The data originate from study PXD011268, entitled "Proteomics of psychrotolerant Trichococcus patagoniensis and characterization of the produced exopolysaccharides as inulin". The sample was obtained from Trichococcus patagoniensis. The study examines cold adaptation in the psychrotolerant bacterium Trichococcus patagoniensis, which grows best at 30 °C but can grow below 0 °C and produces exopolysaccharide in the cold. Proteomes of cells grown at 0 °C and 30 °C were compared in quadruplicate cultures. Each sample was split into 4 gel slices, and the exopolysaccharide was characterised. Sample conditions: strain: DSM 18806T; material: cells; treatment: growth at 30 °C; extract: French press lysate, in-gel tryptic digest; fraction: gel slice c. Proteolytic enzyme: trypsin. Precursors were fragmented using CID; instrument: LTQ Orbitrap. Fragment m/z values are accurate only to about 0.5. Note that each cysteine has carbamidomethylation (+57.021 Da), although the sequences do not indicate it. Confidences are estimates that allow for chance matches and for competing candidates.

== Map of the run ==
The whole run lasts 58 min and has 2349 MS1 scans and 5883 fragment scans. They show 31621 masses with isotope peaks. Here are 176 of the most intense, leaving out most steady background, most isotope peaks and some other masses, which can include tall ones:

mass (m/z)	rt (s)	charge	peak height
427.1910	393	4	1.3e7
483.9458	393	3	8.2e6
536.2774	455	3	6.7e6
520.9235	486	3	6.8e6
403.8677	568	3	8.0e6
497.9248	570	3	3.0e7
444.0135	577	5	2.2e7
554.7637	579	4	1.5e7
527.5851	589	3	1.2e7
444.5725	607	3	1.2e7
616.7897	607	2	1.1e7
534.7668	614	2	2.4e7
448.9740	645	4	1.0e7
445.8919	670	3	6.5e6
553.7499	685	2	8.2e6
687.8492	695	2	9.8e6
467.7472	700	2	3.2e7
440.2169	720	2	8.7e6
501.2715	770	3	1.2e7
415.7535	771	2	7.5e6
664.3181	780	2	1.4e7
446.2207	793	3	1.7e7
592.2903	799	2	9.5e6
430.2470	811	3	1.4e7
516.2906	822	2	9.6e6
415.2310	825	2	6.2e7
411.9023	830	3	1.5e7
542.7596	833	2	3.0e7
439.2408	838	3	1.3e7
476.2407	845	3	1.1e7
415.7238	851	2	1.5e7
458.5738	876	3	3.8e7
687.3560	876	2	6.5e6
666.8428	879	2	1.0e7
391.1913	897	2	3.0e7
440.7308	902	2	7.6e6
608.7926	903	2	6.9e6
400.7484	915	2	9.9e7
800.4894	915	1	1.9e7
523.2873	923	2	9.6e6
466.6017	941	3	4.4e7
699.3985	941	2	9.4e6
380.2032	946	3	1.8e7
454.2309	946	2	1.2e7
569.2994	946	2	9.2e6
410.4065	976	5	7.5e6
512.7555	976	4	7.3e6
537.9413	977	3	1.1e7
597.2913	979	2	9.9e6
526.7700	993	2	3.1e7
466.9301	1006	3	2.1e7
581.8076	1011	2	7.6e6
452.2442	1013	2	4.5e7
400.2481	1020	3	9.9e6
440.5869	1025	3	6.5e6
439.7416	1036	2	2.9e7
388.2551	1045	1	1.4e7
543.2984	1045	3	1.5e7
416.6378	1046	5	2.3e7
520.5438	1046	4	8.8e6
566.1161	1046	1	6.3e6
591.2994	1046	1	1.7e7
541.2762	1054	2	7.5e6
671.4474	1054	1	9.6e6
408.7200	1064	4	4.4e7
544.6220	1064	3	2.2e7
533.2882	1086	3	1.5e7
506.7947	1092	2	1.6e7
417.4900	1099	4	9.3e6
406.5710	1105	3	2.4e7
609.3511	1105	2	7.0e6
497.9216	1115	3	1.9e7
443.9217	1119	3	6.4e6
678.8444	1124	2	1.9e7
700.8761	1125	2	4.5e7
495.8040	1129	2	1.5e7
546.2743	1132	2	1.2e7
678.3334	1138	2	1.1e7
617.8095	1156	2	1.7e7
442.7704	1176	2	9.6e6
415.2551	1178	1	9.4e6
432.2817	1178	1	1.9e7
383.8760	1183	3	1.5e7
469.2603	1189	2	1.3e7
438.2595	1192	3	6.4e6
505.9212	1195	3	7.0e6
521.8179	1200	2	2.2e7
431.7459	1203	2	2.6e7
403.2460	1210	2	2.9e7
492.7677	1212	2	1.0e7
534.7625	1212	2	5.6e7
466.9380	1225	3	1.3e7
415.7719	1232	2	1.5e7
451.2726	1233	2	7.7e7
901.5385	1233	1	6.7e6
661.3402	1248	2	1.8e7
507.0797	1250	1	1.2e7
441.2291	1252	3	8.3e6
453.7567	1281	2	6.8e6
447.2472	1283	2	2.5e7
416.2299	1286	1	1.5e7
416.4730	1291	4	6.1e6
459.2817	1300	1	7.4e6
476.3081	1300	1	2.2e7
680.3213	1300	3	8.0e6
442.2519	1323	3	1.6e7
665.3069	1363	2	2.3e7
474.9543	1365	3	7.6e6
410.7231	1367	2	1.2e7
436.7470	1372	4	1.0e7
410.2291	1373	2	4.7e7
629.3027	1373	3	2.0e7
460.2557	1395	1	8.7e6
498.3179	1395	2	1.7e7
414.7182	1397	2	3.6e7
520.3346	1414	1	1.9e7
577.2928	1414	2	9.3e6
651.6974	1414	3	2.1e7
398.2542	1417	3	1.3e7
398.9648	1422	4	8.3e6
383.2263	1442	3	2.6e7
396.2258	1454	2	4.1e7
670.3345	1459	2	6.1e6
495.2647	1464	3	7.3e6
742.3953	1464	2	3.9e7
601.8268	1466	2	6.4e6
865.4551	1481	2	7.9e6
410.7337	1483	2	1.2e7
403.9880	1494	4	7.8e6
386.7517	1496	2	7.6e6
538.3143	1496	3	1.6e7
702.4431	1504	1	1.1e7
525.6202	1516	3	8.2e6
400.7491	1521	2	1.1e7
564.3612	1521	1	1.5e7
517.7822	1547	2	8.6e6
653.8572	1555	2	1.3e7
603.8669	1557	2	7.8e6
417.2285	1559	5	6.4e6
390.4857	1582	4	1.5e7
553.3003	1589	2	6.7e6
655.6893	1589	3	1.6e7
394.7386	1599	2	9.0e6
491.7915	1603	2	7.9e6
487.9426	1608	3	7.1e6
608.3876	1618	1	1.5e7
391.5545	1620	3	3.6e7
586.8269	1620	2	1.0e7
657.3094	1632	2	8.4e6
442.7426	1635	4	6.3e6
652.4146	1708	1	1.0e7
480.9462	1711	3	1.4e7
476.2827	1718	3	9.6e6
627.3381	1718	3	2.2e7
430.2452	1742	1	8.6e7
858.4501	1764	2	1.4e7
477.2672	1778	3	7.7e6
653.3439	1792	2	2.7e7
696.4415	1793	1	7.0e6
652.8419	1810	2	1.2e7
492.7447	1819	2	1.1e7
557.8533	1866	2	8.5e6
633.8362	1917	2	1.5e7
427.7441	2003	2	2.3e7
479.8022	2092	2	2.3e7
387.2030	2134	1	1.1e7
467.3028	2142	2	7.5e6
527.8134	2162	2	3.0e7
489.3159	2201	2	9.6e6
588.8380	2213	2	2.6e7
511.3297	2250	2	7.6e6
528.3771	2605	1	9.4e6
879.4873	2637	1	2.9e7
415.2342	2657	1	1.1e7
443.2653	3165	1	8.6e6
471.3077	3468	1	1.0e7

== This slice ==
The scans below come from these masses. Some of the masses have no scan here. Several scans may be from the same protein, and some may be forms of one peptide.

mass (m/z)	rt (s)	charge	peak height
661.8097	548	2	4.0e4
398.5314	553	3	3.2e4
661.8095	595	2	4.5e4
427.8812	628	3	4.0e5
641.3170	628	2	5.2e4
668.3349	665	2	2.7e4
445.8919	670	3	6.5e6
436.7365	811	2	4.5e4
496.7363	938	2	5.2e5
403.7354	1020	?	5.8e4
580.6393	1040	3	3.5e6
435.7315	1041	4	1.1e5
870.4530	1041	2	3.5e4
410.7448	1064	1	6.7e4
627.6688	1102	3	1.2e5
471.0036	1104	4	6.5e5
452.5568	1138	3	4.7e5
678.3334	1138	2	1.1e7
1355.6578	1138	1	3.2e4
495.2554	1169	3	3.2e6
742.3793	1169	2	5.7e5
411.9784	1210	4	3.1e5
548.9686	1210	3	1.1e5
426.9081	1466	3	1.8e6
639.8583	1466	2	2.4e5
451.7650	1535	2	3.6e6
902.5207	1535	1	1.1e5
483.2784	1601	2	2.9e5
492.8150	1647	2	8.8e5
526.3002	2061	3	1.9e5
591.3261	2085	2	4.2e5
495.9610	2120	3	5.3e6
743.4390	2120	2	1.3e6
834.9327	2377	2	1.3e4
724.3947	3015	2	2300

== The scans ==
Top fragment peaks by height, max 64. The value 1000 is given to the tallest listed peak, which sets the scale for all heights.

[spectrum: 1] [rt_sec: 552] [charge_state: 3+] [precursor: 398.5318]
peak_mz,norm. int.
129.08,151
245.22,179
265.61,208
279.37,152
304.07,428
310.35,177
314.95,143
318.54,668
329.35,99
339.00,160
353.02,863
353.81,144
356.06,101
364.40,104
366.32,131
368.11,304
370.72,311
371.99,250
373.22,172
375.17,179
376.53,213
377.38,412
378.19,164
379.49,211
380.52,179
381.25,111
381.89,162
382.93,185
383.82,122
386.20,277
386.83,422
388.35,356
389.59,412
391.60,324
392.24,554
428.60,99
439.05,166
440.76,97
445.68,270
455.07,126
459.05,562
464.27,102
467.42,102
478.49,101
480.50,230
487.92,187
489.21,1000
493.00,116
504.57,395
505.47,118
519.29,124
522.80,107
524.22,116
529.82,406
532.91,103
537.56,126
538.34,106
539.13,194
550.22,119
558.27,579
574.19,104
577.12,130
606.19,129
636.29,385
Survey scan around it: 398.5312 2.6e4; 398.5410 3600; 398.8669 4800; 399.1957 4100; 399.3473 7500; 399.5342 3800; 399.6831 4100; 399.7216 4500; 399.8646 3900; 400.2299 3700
Peak annotations: 304.07 y(2)+; 375.17 y(3)+; 489.21 y(4)+; 636.29 y(5)+; 318.54 y(5)++; 368.11 y(6)++; 504.57 y(9)++; 388.35 b(4)+; 459.05 b(5)+; 558.27 b(6)+; 353.02 b(7)++; 445.68 b(9)++
ID: GKMAAVM[+15.9949]NAER
Assignment confidence: very high
Protein: Malonyl CoA-acyl carrier protein transacylase (C8U37_10976, A0A2T5IKG3)

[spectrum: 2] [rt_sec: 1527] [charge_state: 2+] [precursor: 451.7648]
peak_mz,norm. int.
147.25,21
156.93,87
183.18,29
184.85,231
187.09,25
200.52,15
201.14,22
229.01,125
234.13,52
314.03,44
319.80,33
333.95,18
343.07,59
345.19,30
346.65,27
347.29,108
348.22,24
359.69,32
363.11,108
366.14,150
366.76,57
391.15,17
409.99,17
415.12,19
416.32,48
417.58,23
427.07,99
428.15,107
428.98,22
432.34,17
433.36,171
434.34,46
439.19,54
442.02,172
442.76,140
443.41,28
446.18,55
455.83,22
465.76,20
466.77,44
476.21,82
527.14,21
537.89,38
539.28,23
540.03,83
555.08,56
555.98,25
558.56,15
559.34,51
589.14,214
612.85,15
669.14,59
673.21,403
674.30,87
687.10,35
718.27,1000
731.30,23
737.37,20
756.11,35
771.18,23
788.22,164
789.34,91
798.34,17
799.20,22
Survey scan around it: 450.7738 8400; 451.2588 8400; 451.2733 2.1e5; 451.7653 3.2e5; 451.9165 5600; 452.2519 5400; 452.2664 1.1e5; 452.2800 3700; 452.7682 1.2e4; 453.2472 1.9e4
Peak annotations: 234.13 y(2)+; 363.11 y(3)+; 476.21 y(4)+; 589.14 y(5)+; 718.27 y(6)+; 184.85 b(2)+; 314.03 b(3)+; 427.07 b(4)+; 540.03 b(5)+; 669.14 b(6)+; 756.11 b(7)+; 156.93 a(2)+; 442.76 parent-H2O++
ID: AIEILESK
Assignment confidence: very high
Protein: Malonyl CoA-acyl carrier protein transacylase (C8U37_10976, A0A2T5IKG3)

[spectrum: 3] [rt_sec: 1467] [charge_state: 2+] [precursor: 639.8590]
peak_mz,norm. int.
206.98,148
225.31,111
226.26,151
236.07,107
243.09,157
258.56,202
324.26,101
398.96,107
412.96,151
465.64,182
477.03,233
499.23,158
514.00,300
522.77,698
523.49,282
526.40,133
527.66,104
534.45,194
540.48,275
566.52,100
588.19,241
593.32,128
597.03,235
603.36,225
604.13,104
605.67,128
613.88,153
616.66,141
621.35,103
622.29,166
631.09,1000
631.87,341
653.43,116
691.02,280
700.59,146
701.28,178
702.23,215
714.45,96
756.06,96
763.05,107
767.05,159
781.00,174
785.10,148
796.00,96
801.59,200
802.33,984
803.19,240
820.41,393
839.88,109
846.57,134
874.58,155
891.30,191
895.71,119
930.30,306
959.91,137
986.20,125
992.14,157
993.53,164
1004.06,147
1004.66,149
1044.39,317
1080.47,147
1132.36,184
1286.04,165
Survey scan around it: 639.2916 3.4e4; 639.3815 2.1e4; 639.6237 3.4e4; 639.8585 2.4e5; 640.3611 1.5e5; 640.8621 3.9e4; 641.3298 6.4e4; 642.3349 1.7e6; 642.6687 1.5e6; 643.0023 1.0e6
Peak annotations: 588.19 y(5)+; 701.28 y(6)+; 802.33 y(7)+; 930.30 y(8)+; 465.64 y(8)++; 1044.39 y(9)+; 522.77 y(9)++; 477.03 b(4)+; 820.41 b(7)+; 891.30 b(8)+; 1132.36 b(10)+; 206.98 a(2)+; 631.09 parent-H2O++
ID: SFNKTLEALQK
Assignment confidence: very high
Protein: Malonyl CoA-acyl carrier protein transacylase (C8U37_10976, A0A2T5IKG3)

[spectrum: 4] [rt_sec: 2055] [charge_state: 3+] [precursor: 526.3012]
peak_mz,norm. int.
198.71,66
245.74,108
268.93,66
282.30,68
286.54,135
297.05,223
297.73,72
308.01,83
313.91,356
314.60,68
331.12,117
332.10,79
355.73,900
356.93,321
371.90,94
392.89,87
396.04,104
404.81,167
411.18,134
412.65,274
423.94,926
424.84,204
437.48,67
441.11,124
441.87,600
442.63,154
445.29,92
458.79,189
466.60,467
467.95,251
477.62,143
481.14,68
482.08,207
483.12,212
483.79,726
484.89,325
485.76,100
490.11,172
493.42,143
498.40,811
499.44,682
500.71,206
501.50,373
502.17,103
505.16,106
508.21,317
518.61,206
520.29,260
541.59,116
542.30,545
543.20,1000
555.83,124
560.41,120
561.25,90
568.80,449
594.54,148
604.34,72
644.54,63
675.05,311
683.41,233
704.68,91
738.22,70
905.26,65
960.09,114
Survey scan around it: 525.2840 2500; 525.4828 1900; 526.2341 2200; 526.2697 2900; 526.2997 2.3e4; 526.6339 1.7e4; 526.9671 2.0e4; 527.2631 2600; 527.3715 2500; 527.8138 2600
Peak annotations: 604.34 y(6)+; 437.48 y(8)++; 568.80 y(10)++; 675.05 y(12)++
ID: LDNVVYRLGLASTR
Assignment confidence: high
Protein: Small ribosomal subunit protein uS4 (rpsD, A0A2T5IR70)

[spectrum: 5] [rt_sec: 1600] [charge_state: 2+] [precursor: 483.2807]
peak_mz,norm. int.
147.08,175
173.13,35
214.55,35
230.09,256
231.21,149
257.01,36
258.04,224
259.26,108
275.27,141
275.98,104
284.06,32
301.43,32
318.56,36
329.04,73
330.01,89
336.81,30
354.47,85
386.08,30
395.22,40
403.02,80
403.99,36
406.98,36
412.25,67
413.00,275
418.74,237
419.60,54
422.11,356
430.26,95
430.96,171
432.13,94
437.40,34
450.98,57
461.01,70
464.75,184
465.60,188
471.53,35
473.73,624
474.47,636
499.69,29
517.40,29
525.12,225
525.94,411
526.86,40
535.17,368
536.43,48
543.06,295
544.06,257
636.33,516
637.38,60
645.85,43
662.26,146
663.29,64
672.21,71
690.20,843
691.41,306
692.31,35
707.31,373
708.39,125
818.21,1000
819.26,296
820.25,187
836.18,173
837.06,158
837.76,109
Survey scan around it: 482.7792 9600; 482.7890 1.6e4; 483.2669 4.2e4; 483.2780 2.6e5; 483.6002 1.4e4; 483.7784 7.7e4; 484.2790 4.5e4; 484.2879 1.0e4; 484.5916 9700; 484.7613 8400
Peak annotations: 147.08 y(1)+; 275.27 y(2)+; 422.11 y(3)+; 535.17 y(4)+; 636.33 y(5)+; 318.56 y(5)++; 707.31 y(6)+; 330.01 b(3)+; 430.96 b(4)+; 257.01 y(2)-H2O+; 258.04 y(2)-NH3+; 413.00 b(4)-H2O+; 474.47 parent-H2O++; 637.38 y(5)+ iso1; 708.39 y(6)+ iso1
ID: [-17.0265]-QFATLFKK
Assignment confidence: very high
Protein: Small ribosomal subunit protein uS4 (rpsD, A0A2T5IR70)

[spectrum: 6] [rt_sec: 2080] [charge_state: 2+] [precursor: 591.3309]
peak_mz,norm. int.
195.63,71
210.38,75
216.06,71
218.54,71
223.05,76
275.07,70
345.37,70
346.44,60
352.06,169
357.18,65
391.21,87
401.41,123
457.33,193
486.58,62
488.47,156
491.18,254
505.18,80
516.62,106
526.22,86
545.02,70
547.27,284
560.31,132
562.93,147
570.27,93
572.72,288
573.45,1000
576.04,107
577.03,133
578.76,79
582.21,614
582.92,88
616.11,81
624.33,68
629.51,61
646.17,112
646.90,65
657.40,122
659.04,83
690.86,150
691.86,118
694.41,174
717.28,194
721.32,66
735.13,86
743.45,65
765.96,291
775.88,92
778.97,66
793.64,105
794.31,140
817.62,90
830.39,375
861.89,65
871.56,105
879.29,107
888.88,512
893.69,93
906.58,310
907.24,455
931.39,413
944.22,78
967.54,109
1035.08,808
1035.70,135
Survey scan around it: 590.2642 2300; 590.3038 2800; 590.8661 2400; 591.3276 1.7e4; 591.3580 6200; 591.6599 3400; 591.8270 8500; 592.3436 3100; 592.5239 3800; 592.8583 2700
Peak annotations: 275.07 y(2)+; 616.11 y(5)+; 717.28 y(6)+; 830.39 y(7)+; 931.39 y(8)+; 352.06 b(3)+; 794.31 b(7)+; 907.24 b(8)+; 223.05 a(2)+; 582.21 parent-H2O++
ID: SYTITDIIKQ
Assignment confidence: high
Protein: GntR family transcriptional regulator (C8U37_12012, A0A2T5ID70)

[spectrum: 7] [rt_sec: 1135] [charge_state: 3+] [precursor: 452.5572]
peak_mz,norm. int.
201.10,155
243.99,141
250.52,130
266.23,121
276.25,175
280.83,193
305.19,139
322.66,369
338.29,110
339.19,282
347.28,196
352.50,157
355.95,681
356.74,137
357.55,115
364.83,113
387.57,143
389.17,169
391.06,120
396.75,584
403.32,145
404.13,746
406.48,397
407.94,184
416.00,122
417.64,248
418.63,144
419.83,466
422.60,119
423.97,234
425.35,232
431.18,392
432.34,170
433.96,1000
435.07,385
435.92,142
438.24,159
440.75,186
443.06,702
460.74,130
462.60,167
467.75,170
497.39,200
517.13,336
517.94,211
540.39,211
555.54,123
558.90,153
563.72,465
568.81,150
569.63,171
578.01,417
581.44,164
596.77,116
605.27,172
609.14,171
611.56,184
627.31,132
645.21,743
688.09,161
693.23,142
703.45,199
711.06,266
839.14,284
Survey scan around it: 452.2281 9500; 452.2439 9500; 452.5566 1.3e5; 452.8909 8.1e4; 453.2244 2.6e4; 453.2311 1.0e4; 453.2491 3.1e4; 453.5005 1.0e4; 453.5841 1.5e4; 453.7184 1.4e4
Peak annotations: 404.13 y(3)+; 517.13 y(4)+; 645.21 y(5)+; 396.75 y(6)++; 578.01 y(9)++; 355.95 b(6)++; 839.14 b(7)+; 419.83 b(7)++; 605.27 b(10)++
ID: LSEYAM[+15.9949]QLQEK
Assignment confidence: very high
Protein: Small ribosomal subunit protein uS4 (rpsD, A0A2T5IR70)

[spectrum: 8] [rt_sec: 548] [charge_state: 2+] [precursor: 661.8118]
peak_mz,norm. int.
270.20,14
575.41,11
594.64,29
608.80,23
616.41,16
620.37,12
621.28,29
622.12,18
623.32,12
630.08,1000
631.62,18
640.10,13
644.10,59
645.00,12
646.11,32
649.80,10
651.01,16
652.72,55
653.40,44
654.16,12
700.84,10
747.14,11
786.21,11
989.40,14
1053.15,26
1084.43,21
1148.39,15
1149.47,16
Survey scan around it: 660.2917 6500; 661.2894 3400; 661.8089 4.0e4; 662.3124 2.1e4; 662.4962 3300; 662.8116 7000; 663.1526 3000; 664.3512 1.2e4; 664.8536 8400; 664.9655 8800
Peak annotations: 1053.15 y(8)+; 652.72 parent-H2O++
ID: LRHMYGM[+15.9949]NER
Assignment confidence: moderate
Could also be: LRHM[+15.9949]YGMNER [very low]
The fragments leave the site open.
Protein: Small ribosomal subunit protein uS4 (rpsD, A0A2T5IR70)

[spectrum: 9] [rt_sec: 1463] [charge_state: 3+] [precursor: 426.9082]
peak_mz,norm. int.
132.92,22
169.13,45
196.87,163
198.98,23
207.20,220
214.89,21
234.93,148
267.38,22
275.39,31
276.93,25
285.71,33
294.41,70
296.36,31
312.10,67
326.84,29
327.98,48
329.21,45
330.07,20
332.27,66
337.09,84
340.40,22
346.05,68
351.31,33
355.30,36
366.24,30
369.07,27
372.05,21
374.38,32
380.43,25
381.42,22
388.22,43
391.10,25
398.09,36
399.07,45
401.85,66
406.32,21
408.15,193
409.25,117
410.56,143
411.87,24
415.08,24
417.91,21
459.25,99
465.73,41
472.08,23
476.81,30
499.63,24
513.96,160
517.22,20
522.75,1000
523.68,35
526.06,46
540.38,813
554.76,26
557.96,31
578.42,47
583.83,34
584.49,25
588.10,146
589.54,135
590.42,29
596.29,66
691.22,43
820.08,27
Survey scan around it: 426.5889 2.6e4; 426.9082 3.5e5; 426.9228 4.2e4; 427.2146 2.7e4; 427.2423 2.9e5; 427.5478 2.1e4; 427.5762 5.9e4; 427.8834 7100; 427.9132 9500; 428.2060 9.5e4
The same neutral mass as scan 3, in a different charge state and at about the same time. Recurring here: scan 3's y(5)+, y(8)++ and y(9)++.
Peak annotations: 388.22 y(3)+; 459.25 y(4)+; 588.10 y(5)+; 465.73 y(8)++; 522.75 y(9)++; 596.29 y(10)++; 234.93 b(2)+; 691.22 b(6)+; 410.56 b(7)++; 513.96 y(9)-H2O++; 337.09 b(6)-H2O++; 207.20 a(2)+
ID: SFNKTLEALQK
Assignment confidence: very high
Protein: Malonyl CoA-acyl carrier protein transacylase (C8U37_10976, A0A2T5IKG3)

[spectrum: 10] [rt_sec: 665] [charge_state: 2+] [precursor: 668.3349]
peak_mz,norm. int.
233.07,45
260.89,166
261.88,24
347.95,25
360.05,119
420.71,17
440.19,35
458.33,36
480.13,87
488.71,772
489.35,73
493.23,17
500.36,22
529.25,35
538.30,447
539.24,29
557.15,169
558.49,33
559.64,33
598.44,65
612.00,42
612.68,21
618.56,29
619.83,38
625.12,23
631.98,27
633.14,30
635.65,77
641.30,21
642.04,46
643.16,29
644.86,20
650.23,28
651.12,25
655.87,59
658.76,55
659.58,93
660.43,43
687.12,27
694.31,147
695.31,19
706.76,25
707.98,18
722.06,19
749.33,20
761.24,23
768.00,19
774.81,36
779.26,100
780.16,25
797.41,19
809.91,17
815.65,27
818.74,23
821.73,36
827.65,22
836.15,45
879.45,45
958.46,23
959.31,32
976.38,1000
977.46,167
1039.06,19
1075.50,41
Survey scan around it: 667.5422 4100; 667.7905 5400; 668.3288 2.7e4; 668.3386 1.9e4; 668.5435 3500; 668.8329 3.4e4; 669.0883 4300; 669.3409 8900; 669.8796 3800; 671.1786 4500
Peak annotations: 557.15 y(5)+; 694.31 y(6)+; 976.38 y(9)+; 488.71 y(9)++; 1075.50 y(10)+; 538.30 y(10)++; 260.89 b(2)+; 360.05 b(3)+; 779.26 b(7)+; 836.15 b(8)+; 959.31 y(9)-NH3+; 625.12 b(6)-NH3+; 761.24 b(7)-H2O+; 233.07 a(2)+; 695.31 y(6)+ iso1; 780.16 b(7)+ iso1; 977.46 y(9)+ iso1
ID: PYVPGQHGPNNR
Assignment confidence: very high
Protein: Small ribosomal subunit protein uS4 (rpsD, A0A2T5IR70)

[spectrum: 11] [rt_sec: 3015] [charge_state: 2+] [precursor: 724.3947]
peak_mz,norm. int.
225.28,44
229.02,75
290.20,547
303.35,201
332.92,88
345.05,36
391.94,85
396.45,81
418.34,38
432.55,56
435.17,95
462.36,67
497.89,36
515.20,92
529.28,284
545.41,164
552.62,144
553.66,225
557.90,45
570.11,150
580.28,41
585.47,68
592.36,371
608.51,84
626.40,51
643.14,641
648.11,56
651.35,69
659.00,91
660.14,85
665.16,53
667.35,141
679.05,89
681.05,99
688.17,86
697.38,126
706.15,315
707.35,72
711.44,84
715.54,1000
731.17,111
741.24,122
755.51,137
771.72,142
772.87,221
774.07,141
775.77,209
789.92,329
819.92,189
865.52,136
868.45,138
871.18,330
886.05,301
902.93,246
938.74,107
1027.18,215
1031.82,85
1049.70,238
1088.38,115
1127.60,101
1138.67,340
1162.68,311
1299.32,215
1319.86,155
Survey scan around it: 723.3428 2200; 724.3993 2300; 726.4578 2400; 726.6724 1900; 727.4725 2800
Peak annotations: 303.35 y(2)+; 545.41 y(4)+; 771.72 y(6)+; 1049.70 y(8)+; 1319.86 y(11)+; 529.28 b(5)-NH3+; 715.54 parent-H2O++
ID: QGVNFMILLEQR
Assignment confidence: very high
Protein: Small ribosomal subunit protein uS4 (rpsD, A0A2T5IR70)

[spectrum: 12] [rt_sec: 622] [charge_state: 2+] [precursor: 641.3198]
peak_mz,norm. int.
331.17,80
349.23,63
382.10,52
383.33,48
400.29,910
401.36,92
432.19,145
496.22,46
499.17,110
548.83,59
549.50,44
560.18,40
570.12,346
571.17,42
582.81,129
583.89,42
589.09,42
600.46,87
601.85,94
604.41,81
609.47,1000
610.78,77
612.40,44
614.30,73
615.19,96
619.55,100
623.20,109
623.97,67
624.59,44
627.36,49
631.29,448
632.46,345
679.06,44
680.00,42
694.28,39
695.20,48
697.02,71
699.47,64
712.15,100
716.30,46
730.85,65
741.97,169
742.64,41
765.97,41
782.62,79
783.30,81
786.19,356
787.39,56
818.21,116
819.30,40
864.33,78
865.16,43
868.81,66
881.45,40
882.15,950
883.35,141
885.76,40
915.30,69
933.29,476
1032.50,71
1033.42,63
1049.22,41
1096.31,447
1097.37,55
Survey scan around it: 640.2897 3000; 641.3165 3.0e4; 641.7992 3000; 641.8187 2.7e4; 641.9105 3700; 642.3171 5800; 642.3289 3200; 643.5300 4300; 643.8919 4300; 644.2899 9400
Peak annotations: 400.29 y(4)+; 499.17 y(5)+; 570.12 y(6)+; 786.19 y(8)+; 933.29 y(9)+; 1096.31 y(10)+; 496.22 b(4)+; 582.81 b(5)+; 712.15 b(6)+; 783.30 b(7)+; 882.15 b(8)+; 382.10 y(4)-H2O+; 915.30 y(9)-H2O+; 695.20 b(6)-NH3+; 864.33 b(8)-H2O+; 401.36 y(4)+ iso1; 571.17 y(6)+ iso1; 583.89 b(5)+ iso1; 787.39 y(8)+ iso1; 1097.37 y(10)+ iso1
ID: GKYM[+15.9949]SEAVPAGR
Assignment confidence: very high
Protein: Malonyl CoA-acyl carrier protein transacylase (C8U37_10976, A0A2T5IKG3)

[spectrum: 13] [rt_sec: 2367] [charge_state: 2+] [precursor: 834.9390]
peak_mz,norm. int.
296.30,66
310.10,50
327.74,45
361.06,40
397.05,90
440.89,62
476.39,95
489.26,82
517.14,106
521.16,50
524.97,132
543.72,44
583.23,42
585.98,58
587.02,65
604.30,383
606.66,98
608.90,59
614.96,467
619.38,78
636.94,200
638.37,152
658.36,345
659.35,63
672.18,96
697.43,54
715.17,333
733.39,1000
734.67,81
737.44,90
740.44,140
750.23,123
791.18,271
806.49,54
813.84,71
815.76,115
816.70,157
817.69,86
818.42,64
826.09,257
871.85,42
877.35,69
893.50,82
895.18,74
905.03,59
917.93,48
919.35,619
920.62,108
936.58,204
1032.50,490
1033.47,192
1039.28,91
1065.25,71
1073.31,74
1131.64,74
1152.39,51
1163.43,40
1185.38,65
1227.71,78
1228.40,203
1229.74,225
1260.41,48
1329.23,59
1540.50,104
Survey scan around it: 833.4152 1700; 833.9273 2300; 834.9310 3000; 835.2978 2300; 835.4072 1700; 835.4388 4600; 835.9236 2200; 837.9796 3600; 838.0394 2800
Peak annotations: 489.26 y(4)+; 604.30 y(5)+; 733.39 y(6)+; 919.35 y(7)+; 1032.50 y(8)+; 517.14 y(8)++; 1131.64 y(9)+; 1228.40 y(10)+; 614.96 y(10)++; 658.36 y(11)++; 750.23 b(7)+; 936.58 b(8)+; 1065.25 b(9)+; 521.16 b(5)-NH3+; 619.38 b(6)-H2O+; 1163.43 b(10)-NH3+; 1152.39 a(10)+; 826.09 parent-H2O++; 1033.47 y(8)+ iso1
ID: [-17.0265]-QIESPVLWEDSVRK
Assignment confidence: very high
Protein: Malonyl CoA-acyl carrier protein transacylase (C8U37_10976, A0A2T5IKG3)

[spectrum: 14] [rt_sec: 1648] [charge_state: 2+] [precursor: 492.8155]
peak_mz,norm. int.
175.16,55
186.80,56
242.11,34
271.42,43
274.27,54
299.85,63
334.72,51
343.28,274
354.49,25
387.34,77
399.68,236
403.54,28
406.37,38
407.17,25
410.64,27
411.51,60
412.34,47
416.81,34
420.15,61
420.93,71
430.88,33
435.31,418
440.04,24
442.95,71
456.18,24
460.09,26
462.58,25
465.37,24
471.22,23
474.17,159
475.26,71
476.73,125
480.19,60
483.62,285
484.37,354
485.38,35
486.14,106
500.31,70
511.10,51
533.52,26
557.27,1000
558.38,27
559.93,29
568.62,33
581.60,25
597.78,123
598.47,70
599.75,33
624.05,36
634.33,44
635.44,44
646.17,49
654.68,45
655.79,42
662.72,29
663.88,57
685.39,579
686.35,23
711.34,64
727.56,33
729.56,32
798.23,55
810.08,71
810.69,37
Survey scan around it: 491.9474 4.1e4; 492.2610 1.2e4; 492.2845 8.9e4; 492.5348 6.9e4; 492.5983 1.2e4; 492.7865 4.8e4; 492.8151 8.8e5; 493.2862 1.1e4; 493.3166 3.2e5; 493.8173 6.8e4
Peak annotations: 175.16 y(1)+; 500.31 y(4)+; 557.27 y(5)+; 685.39 y(6)+; 343.28 y(6)++; 399.68 y(7)++; 435.31 y(8)++; 711.34 b(7)+; 483.62 parent-H2O++; 558.38 y(5)+ iso1; 686.35 y(6)+ iso1
ID: DAIKGLLVR
Assignment confidence: very high
Protein: Malonyl CoA-acyl carrier protein transacylase (C8U37_10976, A0A2T5IKG3)

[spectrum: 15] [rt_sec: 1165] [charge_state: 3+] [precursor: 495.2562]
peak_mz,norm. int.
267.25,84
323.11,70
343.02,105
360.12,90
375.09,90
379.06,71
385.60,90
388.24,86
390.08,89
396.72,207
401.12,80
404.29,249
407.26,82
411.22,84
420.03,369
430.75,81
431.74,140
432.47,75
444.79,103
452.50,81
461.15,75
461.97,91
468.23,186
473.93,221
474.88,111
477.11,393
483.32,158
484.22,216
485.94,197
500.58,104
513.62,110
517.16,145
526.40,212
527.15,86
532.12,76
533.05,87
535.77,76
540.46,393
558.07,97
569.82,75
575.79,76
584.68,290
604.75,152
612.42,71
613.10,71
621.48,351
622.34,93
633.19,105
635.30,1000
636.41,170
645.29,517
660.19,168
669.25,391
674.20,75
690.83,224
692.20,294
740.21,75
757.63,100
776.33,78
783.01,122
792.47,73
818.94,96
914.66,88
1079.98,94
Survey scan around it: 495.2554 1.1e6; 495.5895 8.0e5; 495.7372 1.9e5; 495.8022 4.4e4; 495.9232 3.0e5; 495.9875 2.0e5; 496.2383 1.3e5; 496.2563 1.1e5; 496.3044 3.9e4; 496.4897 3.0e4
Compared with scan 7, this peptide measures about 128.10 Da heavier. The peaks in common include that scan's y(3)+, y(4)+, y(5)+ and y(6)++. Shifted by that mass, divided by the ion's charge: scan 7's b(6)++ to 420.03 (b(7)++ here), b(7)++ to 484.22 (b(8)++ here), b(10)++ to 669.25 (b(11)++ here).
Peak annotations: 404.29 y(3)+; 517.16 y(4)+; 645.29 y(5)+; 323.11 y(5)++; 792.47 y(6)+; 396.72 y(6)++; 432.47 y(7)++; 513.62 y(8)++; 692.20 b(6)+; 420.03 b(7)++; 484.22 b(8)++; 540.46 b(9)++; 604.75 b(10)++; 669.25 b(11)++; 674.20 b(6)-H2O+; 411.22 b(7)-H2O++; 621.48 b(5)+ or y(10)++
ID: KLSEYAM[+15.9949]QLQEK
Assignment confidence: very high
Protein: Small ribosomal subunit protein uS4 (rpsD, A0A2T5IR70)

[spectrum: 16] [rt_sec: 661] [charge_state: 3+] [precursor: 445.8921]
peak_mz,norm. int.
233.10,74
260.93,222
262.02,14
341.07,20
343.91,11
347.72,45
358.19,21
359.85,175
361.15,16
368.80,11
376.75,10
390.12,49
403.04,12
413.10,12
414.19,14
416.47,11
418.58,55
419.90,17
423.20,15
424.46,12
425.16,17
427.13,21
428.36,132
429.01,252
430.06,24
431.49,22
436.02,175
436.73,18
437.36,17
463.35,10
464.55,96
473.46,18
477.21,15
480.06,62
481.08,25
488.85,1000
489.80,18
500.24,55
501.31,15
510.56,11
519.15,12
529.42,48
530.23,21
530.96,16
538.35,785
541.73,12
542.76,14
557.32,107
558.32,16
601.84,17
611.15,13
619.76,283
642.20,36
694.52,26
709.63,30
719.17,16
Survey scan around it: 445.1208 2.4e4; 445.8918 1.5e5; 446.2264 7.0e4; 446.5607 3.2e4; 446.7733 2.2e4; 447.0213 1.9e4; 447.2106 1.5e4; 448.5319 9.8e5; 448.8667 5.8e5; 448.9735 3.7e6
The same neutral mass as scan 10, in a different charge state and at about the same time. Recurring here: scan 10's b(2)+, y(5)+, y(9)++ and y(10)++.
Peak annotations: 500.24 y(4)+; 557.32 y(5)+; 347.72 y(6)++; 488.85 y(9)++; 538.35 y(10)++; 619.76 y(11)++; 260.93 b(2)+; 642.20 b(6)+; 390.12 b(7)++; 418.58 b(8)++; 233.10 a(2)+; 501.31 y(4)+ iso1; 558.32 y(5)+ iso1
ID: PYVPGQHGPNNR
Assignment confidence: very high
Protein: Small ribosomal subunit protein uS4 (rpsD, A0A2T5IR70)

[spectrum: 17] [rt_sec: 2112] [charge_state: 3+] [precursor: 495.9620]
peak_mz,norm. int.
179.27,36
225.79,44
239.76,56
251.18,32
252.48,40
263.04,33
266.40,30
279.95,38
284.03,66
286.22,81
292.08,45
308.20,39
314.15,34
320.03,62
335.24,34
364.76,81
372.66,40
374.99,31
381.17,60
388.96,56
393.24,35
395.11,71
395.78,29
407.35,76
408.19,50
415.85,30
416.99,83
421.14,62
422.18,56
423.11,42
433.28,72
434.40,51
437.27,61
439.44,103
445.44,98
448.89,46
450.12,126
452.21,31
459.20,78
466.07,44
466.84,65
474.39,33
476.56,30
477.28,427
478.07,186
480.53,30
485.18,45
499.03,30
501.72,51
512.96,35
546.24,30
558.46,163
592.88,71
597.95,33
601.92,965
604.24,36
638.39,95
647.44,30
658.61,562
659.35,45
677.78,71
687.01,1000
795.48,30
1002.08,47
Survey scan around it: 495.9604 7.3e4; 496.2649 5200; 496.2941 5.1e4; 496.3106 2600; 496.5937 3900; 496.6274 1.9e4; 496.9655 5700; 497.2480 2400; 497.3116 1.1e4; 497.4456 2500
Peak annotations: 546.24 y(4)+; 416.99 y(7)++; 445.44 y(8)++; 558.46 y(10)++; 601.92 y(11)++; 658.61 y(12)++; 439.44 y(12)+++; 687.01 y(13)++; 286.22 y(2)-H2O+
ID: LGISLLGTGKELER
Assignment confidence: very high
Protein: Small ribosomal subunit protein uS4 (rpsD, A0A2T5IR70)

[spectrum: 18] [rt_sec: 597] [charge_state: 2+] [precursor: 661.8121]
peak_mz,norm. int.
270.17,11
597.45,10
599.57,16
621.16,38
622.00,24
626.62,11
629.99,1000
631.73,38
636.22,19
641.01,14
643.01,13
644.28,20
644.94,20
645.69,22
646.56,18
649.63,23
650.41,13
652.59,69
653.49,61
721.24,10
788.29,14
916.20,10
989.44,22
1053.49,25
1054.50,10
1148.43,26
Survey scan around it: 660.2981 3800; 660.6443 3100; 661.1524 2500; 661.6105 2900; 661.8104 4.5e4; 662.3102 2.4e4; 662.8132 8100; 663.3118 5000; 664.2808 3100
Peak annotations: 1053.49 y(8)+; 1148.43 b(9)+; 652.59 parent-H2O++; 1054.50 y(8)+ iso1
ID: LRHMYGM[+15.9949]NER
Assignment confidence: moderate
Could also be: LRHM[+15.9949]YGMNER [very low]
The fragments leave the site open.
Protein: Small ribosomal subunit protein uS4 (rpsD, A0A2T5IR70)

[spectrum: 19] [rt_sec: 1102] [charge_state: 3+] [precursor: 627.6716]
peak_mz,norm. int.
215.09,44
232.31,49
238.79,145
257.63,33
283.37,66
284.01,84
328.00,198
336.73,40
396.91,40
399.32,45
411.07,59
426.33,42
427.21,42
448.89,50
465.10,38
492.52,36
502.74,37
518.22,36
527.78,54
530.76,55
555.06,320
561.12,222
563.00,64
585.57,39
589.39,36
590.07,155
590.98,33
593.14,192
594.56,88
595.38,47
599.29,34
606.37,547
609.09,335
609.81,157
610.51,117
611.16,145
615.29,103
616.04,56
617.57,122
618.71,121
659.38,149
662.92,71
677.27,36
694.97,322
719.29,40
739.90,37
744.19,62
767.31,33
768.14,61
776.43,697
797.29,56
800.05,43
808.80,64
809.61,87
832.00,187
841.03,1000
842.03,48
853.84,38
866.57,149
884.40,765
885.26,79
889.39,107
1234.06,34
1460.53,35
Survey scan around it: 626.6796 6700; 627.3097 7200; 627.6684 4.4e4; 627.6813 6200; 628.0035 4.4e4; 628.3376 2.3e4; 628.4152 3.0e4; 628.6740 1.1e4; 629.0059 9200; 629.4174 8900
Peak annotations: 336.73 y(5)++; 659.38 y(10)++; 694.97 y(11)++; 776.43 y(12)++; 841.03 y(13)++; 561.12 y(13)+++; 884.40 y(14)++; 590.07 y(14)+++; 399.32 y(3)-NH3+; 832.00 y(13)-H2O++; 555.06 y(13)-H2O+++
ID: LSEYAM[+15.9949]QLQEKQKLR
Assignment confidence: very high
Protein: Small ribosomal subunit protein uS4 (rpsD, A0A2T5IR70)

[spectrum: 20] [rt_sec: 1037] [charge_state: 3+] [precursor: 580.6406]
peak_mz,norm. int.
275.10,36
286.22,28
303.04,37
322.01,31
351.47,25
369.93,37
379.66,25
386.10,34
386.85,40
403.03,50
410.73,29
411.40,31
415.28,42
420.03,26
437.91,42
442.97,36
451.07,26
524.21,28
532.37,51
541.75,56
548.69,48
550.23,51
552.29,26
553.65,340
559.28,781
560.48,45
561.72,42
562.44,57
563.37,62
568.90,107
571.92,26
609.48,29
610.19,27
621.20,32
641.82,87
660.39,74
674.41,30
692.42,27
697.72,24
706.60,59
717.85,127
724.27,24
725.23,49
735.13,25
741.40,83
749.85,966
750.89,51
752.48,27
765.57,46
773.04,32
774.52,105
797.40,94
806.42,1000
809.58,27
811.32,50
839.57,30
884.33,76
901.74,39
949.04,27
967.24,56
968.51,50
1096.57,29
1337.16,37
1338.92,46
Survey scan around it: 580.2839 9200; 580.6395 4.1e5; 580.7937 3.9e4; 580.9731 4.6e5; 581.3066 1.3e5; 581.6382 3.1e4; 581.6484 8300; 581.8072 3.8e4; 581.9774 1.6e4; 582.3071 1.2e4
Peak annotations: 275.10 y(2)+; 641.82 y(10)++; 749.85 y(12)++; 806.42 y(13)++; 621.20 b(5)+; 692.42 b(6)+; 967.24 b(8)+; 797.40 b(13)++ or y(13)-H2O++
ID: KLSEYAM[+15.9949]QLQEKQK
Assignment confidence: very high
Protein: Small ribosomal subunit protein uS4 (rpsD, A0A2T5IR70)

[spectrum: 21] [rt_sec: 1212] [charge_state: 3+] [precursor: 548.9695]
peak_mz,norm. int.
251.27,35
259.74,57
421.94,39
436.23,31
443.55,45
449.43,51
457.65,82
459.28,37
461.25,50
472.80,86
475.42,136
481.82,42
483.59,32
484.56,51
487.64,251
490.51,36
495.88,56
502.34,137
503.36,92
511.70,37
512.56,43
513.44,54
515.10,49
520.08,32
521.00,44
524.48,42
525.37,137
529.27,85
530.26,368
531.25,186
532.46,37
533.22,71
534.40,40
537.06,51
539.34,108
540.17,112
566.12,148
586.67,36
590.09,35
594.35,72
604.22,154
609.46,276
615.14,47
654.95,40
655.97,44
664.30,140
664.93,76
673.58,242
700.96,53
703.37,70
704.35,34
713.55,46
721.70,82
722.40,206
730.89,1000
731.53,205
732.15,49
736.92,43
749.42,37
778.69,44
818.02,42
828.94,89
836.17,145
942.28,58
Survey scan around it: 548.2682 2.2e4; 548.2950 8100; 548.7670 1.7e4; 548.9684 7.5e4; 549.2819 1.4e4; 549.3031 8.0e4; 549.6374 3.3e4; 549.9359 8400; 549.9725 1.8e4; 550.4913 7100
Peak annotations: 475.42 y(4)+; 604.22 y(5)+; 703.37 y(6)+; 472.80 y(8)++; 530.26 y(9)++; 566.12 y(10)++; 609.46 y(11)++; 673.58 y(12)++; 730.89 y(13)++; 487.64 y(13)+++; 525.37 y(14)+++; 515.10 b(5)+; 942.28 b(9)+; 664.30 y(12)-H2O++; 704.35 y(6)+ iso1
ID: ALDQSADKIVETAKR
Assignment confidence: very high
Protein: Small ribosomal subunit protein uS10 (rpsJ, A0A2T5IPA1)

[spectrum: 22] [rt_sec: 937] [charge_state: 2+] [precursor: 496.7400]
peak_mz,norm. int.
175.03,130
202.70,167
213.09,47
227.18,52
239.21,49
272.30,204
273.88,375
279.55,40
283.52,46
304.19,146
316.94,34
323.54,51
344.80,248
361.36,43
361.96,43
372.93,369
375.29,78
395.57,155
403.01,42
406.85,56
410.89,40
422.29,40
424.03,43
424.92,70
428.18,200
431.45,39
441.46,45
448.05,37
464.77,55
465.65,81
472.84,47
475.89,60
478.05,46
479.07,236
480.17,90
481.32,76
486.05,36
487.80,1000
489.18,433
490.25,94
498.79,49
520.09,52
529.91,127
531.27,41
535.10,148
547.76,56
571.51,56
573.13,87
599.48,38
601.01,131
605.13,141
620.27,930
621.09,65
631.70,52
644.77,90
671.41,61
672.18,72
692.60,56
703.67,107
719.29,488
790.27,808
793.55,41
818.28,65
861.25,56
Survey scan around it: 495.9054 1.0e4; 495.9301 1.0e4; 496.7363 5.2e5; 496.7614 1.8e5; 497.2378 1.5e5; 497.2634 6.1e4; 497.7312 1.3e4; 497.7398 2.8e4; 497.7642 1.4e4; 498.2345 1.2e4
Compared with scan 1, this peptide measures about 201.11 Da lighter. Recurring here: scan 1's y(2)+, y(3)+ and y(4)+.
Peak annotations: 304.19 y(2)+; 375.29 y(3)+; 489.18 y(4)+; 620.27 y(5)+; 719.29 y(6)+; 790.27 y(7)+; 395.57 y(7)++; 861.25 y(8)+; 273.88 b(3)+; 372.93 b(4)+; 818.28 b(8)+; 486.05 b(5)-H2O+; 672.18 b(7)-NH3+; 175.03 y(1)+ or a(2)+; 487.80 parent-H2O++; 490.25 y(4)+ iso1; 621.09 y(5)+ iso1
ID: MAAVMNAER
Assignment confidence: very high
Protein: Malonyl CoA-acyl carrier protein transacylase (C8U37_10976, A0A2T5IKG3)

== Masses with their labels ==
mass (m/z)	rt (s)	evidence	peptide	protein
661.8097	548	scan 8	LRHMYGM[+15.9949]NER (site uncertain)	rpsD
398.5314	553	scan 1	GKMAAVM[+15.9949]NAER	Malonyl CoA-acyl carrier protein transacylase (A0A2T5IKG3)
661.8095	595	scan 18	LRHMYGM[+15.9949]NER (site uncertain)	rpsD
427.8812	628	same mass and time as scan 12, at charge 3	GKYM[+15.9949]SEAVPAGR	Malonyl CoA-acyl carrier protein transacylase (A0A2T5IKG3)
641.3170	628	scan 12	GKYM[+15.9949]SEAVPAGR	Malonyl CoA-acyl carrier protein transacylase (A0A2T5IKG3)
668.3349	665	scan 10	PYVPGQHGPNNR	rpsD
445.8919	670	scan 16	PYVPGQHGPNNR	rpsD
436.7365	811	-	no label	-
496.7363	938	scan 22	MAAVMNAER	Malonyl CoA-acyl carrier protein transacylase (A0A2T5IKG3)
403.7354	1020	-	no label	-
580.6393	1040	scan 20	KLSEYAM[+15.9949]QLQEKQK	rpsD
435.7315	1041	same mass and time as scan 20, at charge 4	KLSEYAM[+15.9949]QLQEKQK	rpsD
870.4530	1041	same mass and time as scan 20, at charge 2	KLSEYAM[+15.9949]QLQEKQK	rpsD
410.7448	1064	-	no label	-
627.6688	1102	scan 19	LSEYAM[+15.9949]QLQEKQKLR	rpsD
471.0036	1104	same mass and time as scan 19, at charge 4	LSEYAM[+15.9949]QLQEKQKLR	rpsD
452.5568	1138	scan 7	LSEYAM[+15.9949]QLQEK	rpsD
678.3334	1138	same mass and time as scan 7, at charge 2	LSEYAM[+15.9949]QLQEK	rpsD
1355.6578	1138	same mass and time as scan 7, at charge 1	LSEYAM[+15.9949]QLQEK	rpsD
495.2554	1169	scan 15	KLSEYAM[+15.9949]QLQEK	rpsD
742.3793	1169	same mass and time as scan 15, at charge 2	KLSEYAM[+15.9949]QLQEK	rpsD
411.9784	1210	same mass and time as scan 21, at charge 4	ALDQSADKIVETAKR	rpsJ
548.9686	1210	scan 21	ALDQSADKIVETAKR	rpsJ
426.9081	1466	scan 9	SFNKTLEALQK	Malonyl CoA-acyl carrier protein transacylase (A0A2T5IKG3)
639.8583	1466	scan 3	SFNKTLEALQK	Malonyl CoA-acyl carrier protein transacylase (A0A2T5IKG3)
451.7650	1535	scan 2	AIEILESK	Malonyl CoA-acyl carrier protein transacylase (A0A2T5IKG3)
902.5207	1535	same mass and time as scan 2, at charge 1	AIEILESK	Malonyl CoA-acyl carrier protein transacylase (A0A2T5IKG3)
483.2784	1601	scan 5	[-17.0265]-QFATLFKK	rpsD
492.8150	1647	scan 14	DAIKGLLVR	Malonyl CoA-acyl carrier protein transacylase (A0A2T5IKG3)
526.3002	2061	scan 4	LDNVVYRLGLASTR	rpsD
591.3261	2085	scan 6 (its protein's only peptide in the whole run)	SYTITDIIKQ	GntR family transcriptional regulator (A0A2T5ID70) (rests on one peptide)
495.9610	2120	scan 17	LGISLLGTGKELER	rpsD
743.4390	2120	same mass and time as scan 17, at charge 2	LGISLLGTGKELER	rpsD
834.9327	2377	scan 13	[-17.0265]-QIESPVLWEDSVRK	Malonyl CoA-acyl carrier protein transacylase (A0A2T5IKG3)
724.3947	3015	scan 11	QGVNFMILLEQR	rpsD

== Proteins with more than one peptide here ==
- Scans 1, 2, 3, 9, 12, 13, 14 and 22: 7 peptides of Malonyl CoA-acyl carrier protein transacylase (C8U37_10976, A0A2T5IKG3). These scans cover residues 115-137, 176-183, 237-259 and 298-308 of its 308 residues.
- Scans 4, 5, 7, 8, 10, 11, 15, 16, 17, 18, 19 and 20: 10 peptides of Small ribosomal subunit protein uS4 (rpsD, A0A2T5IR70). These scans cover residues 15-28, 30-41, 43-74 and 83-108 of its 203 residues.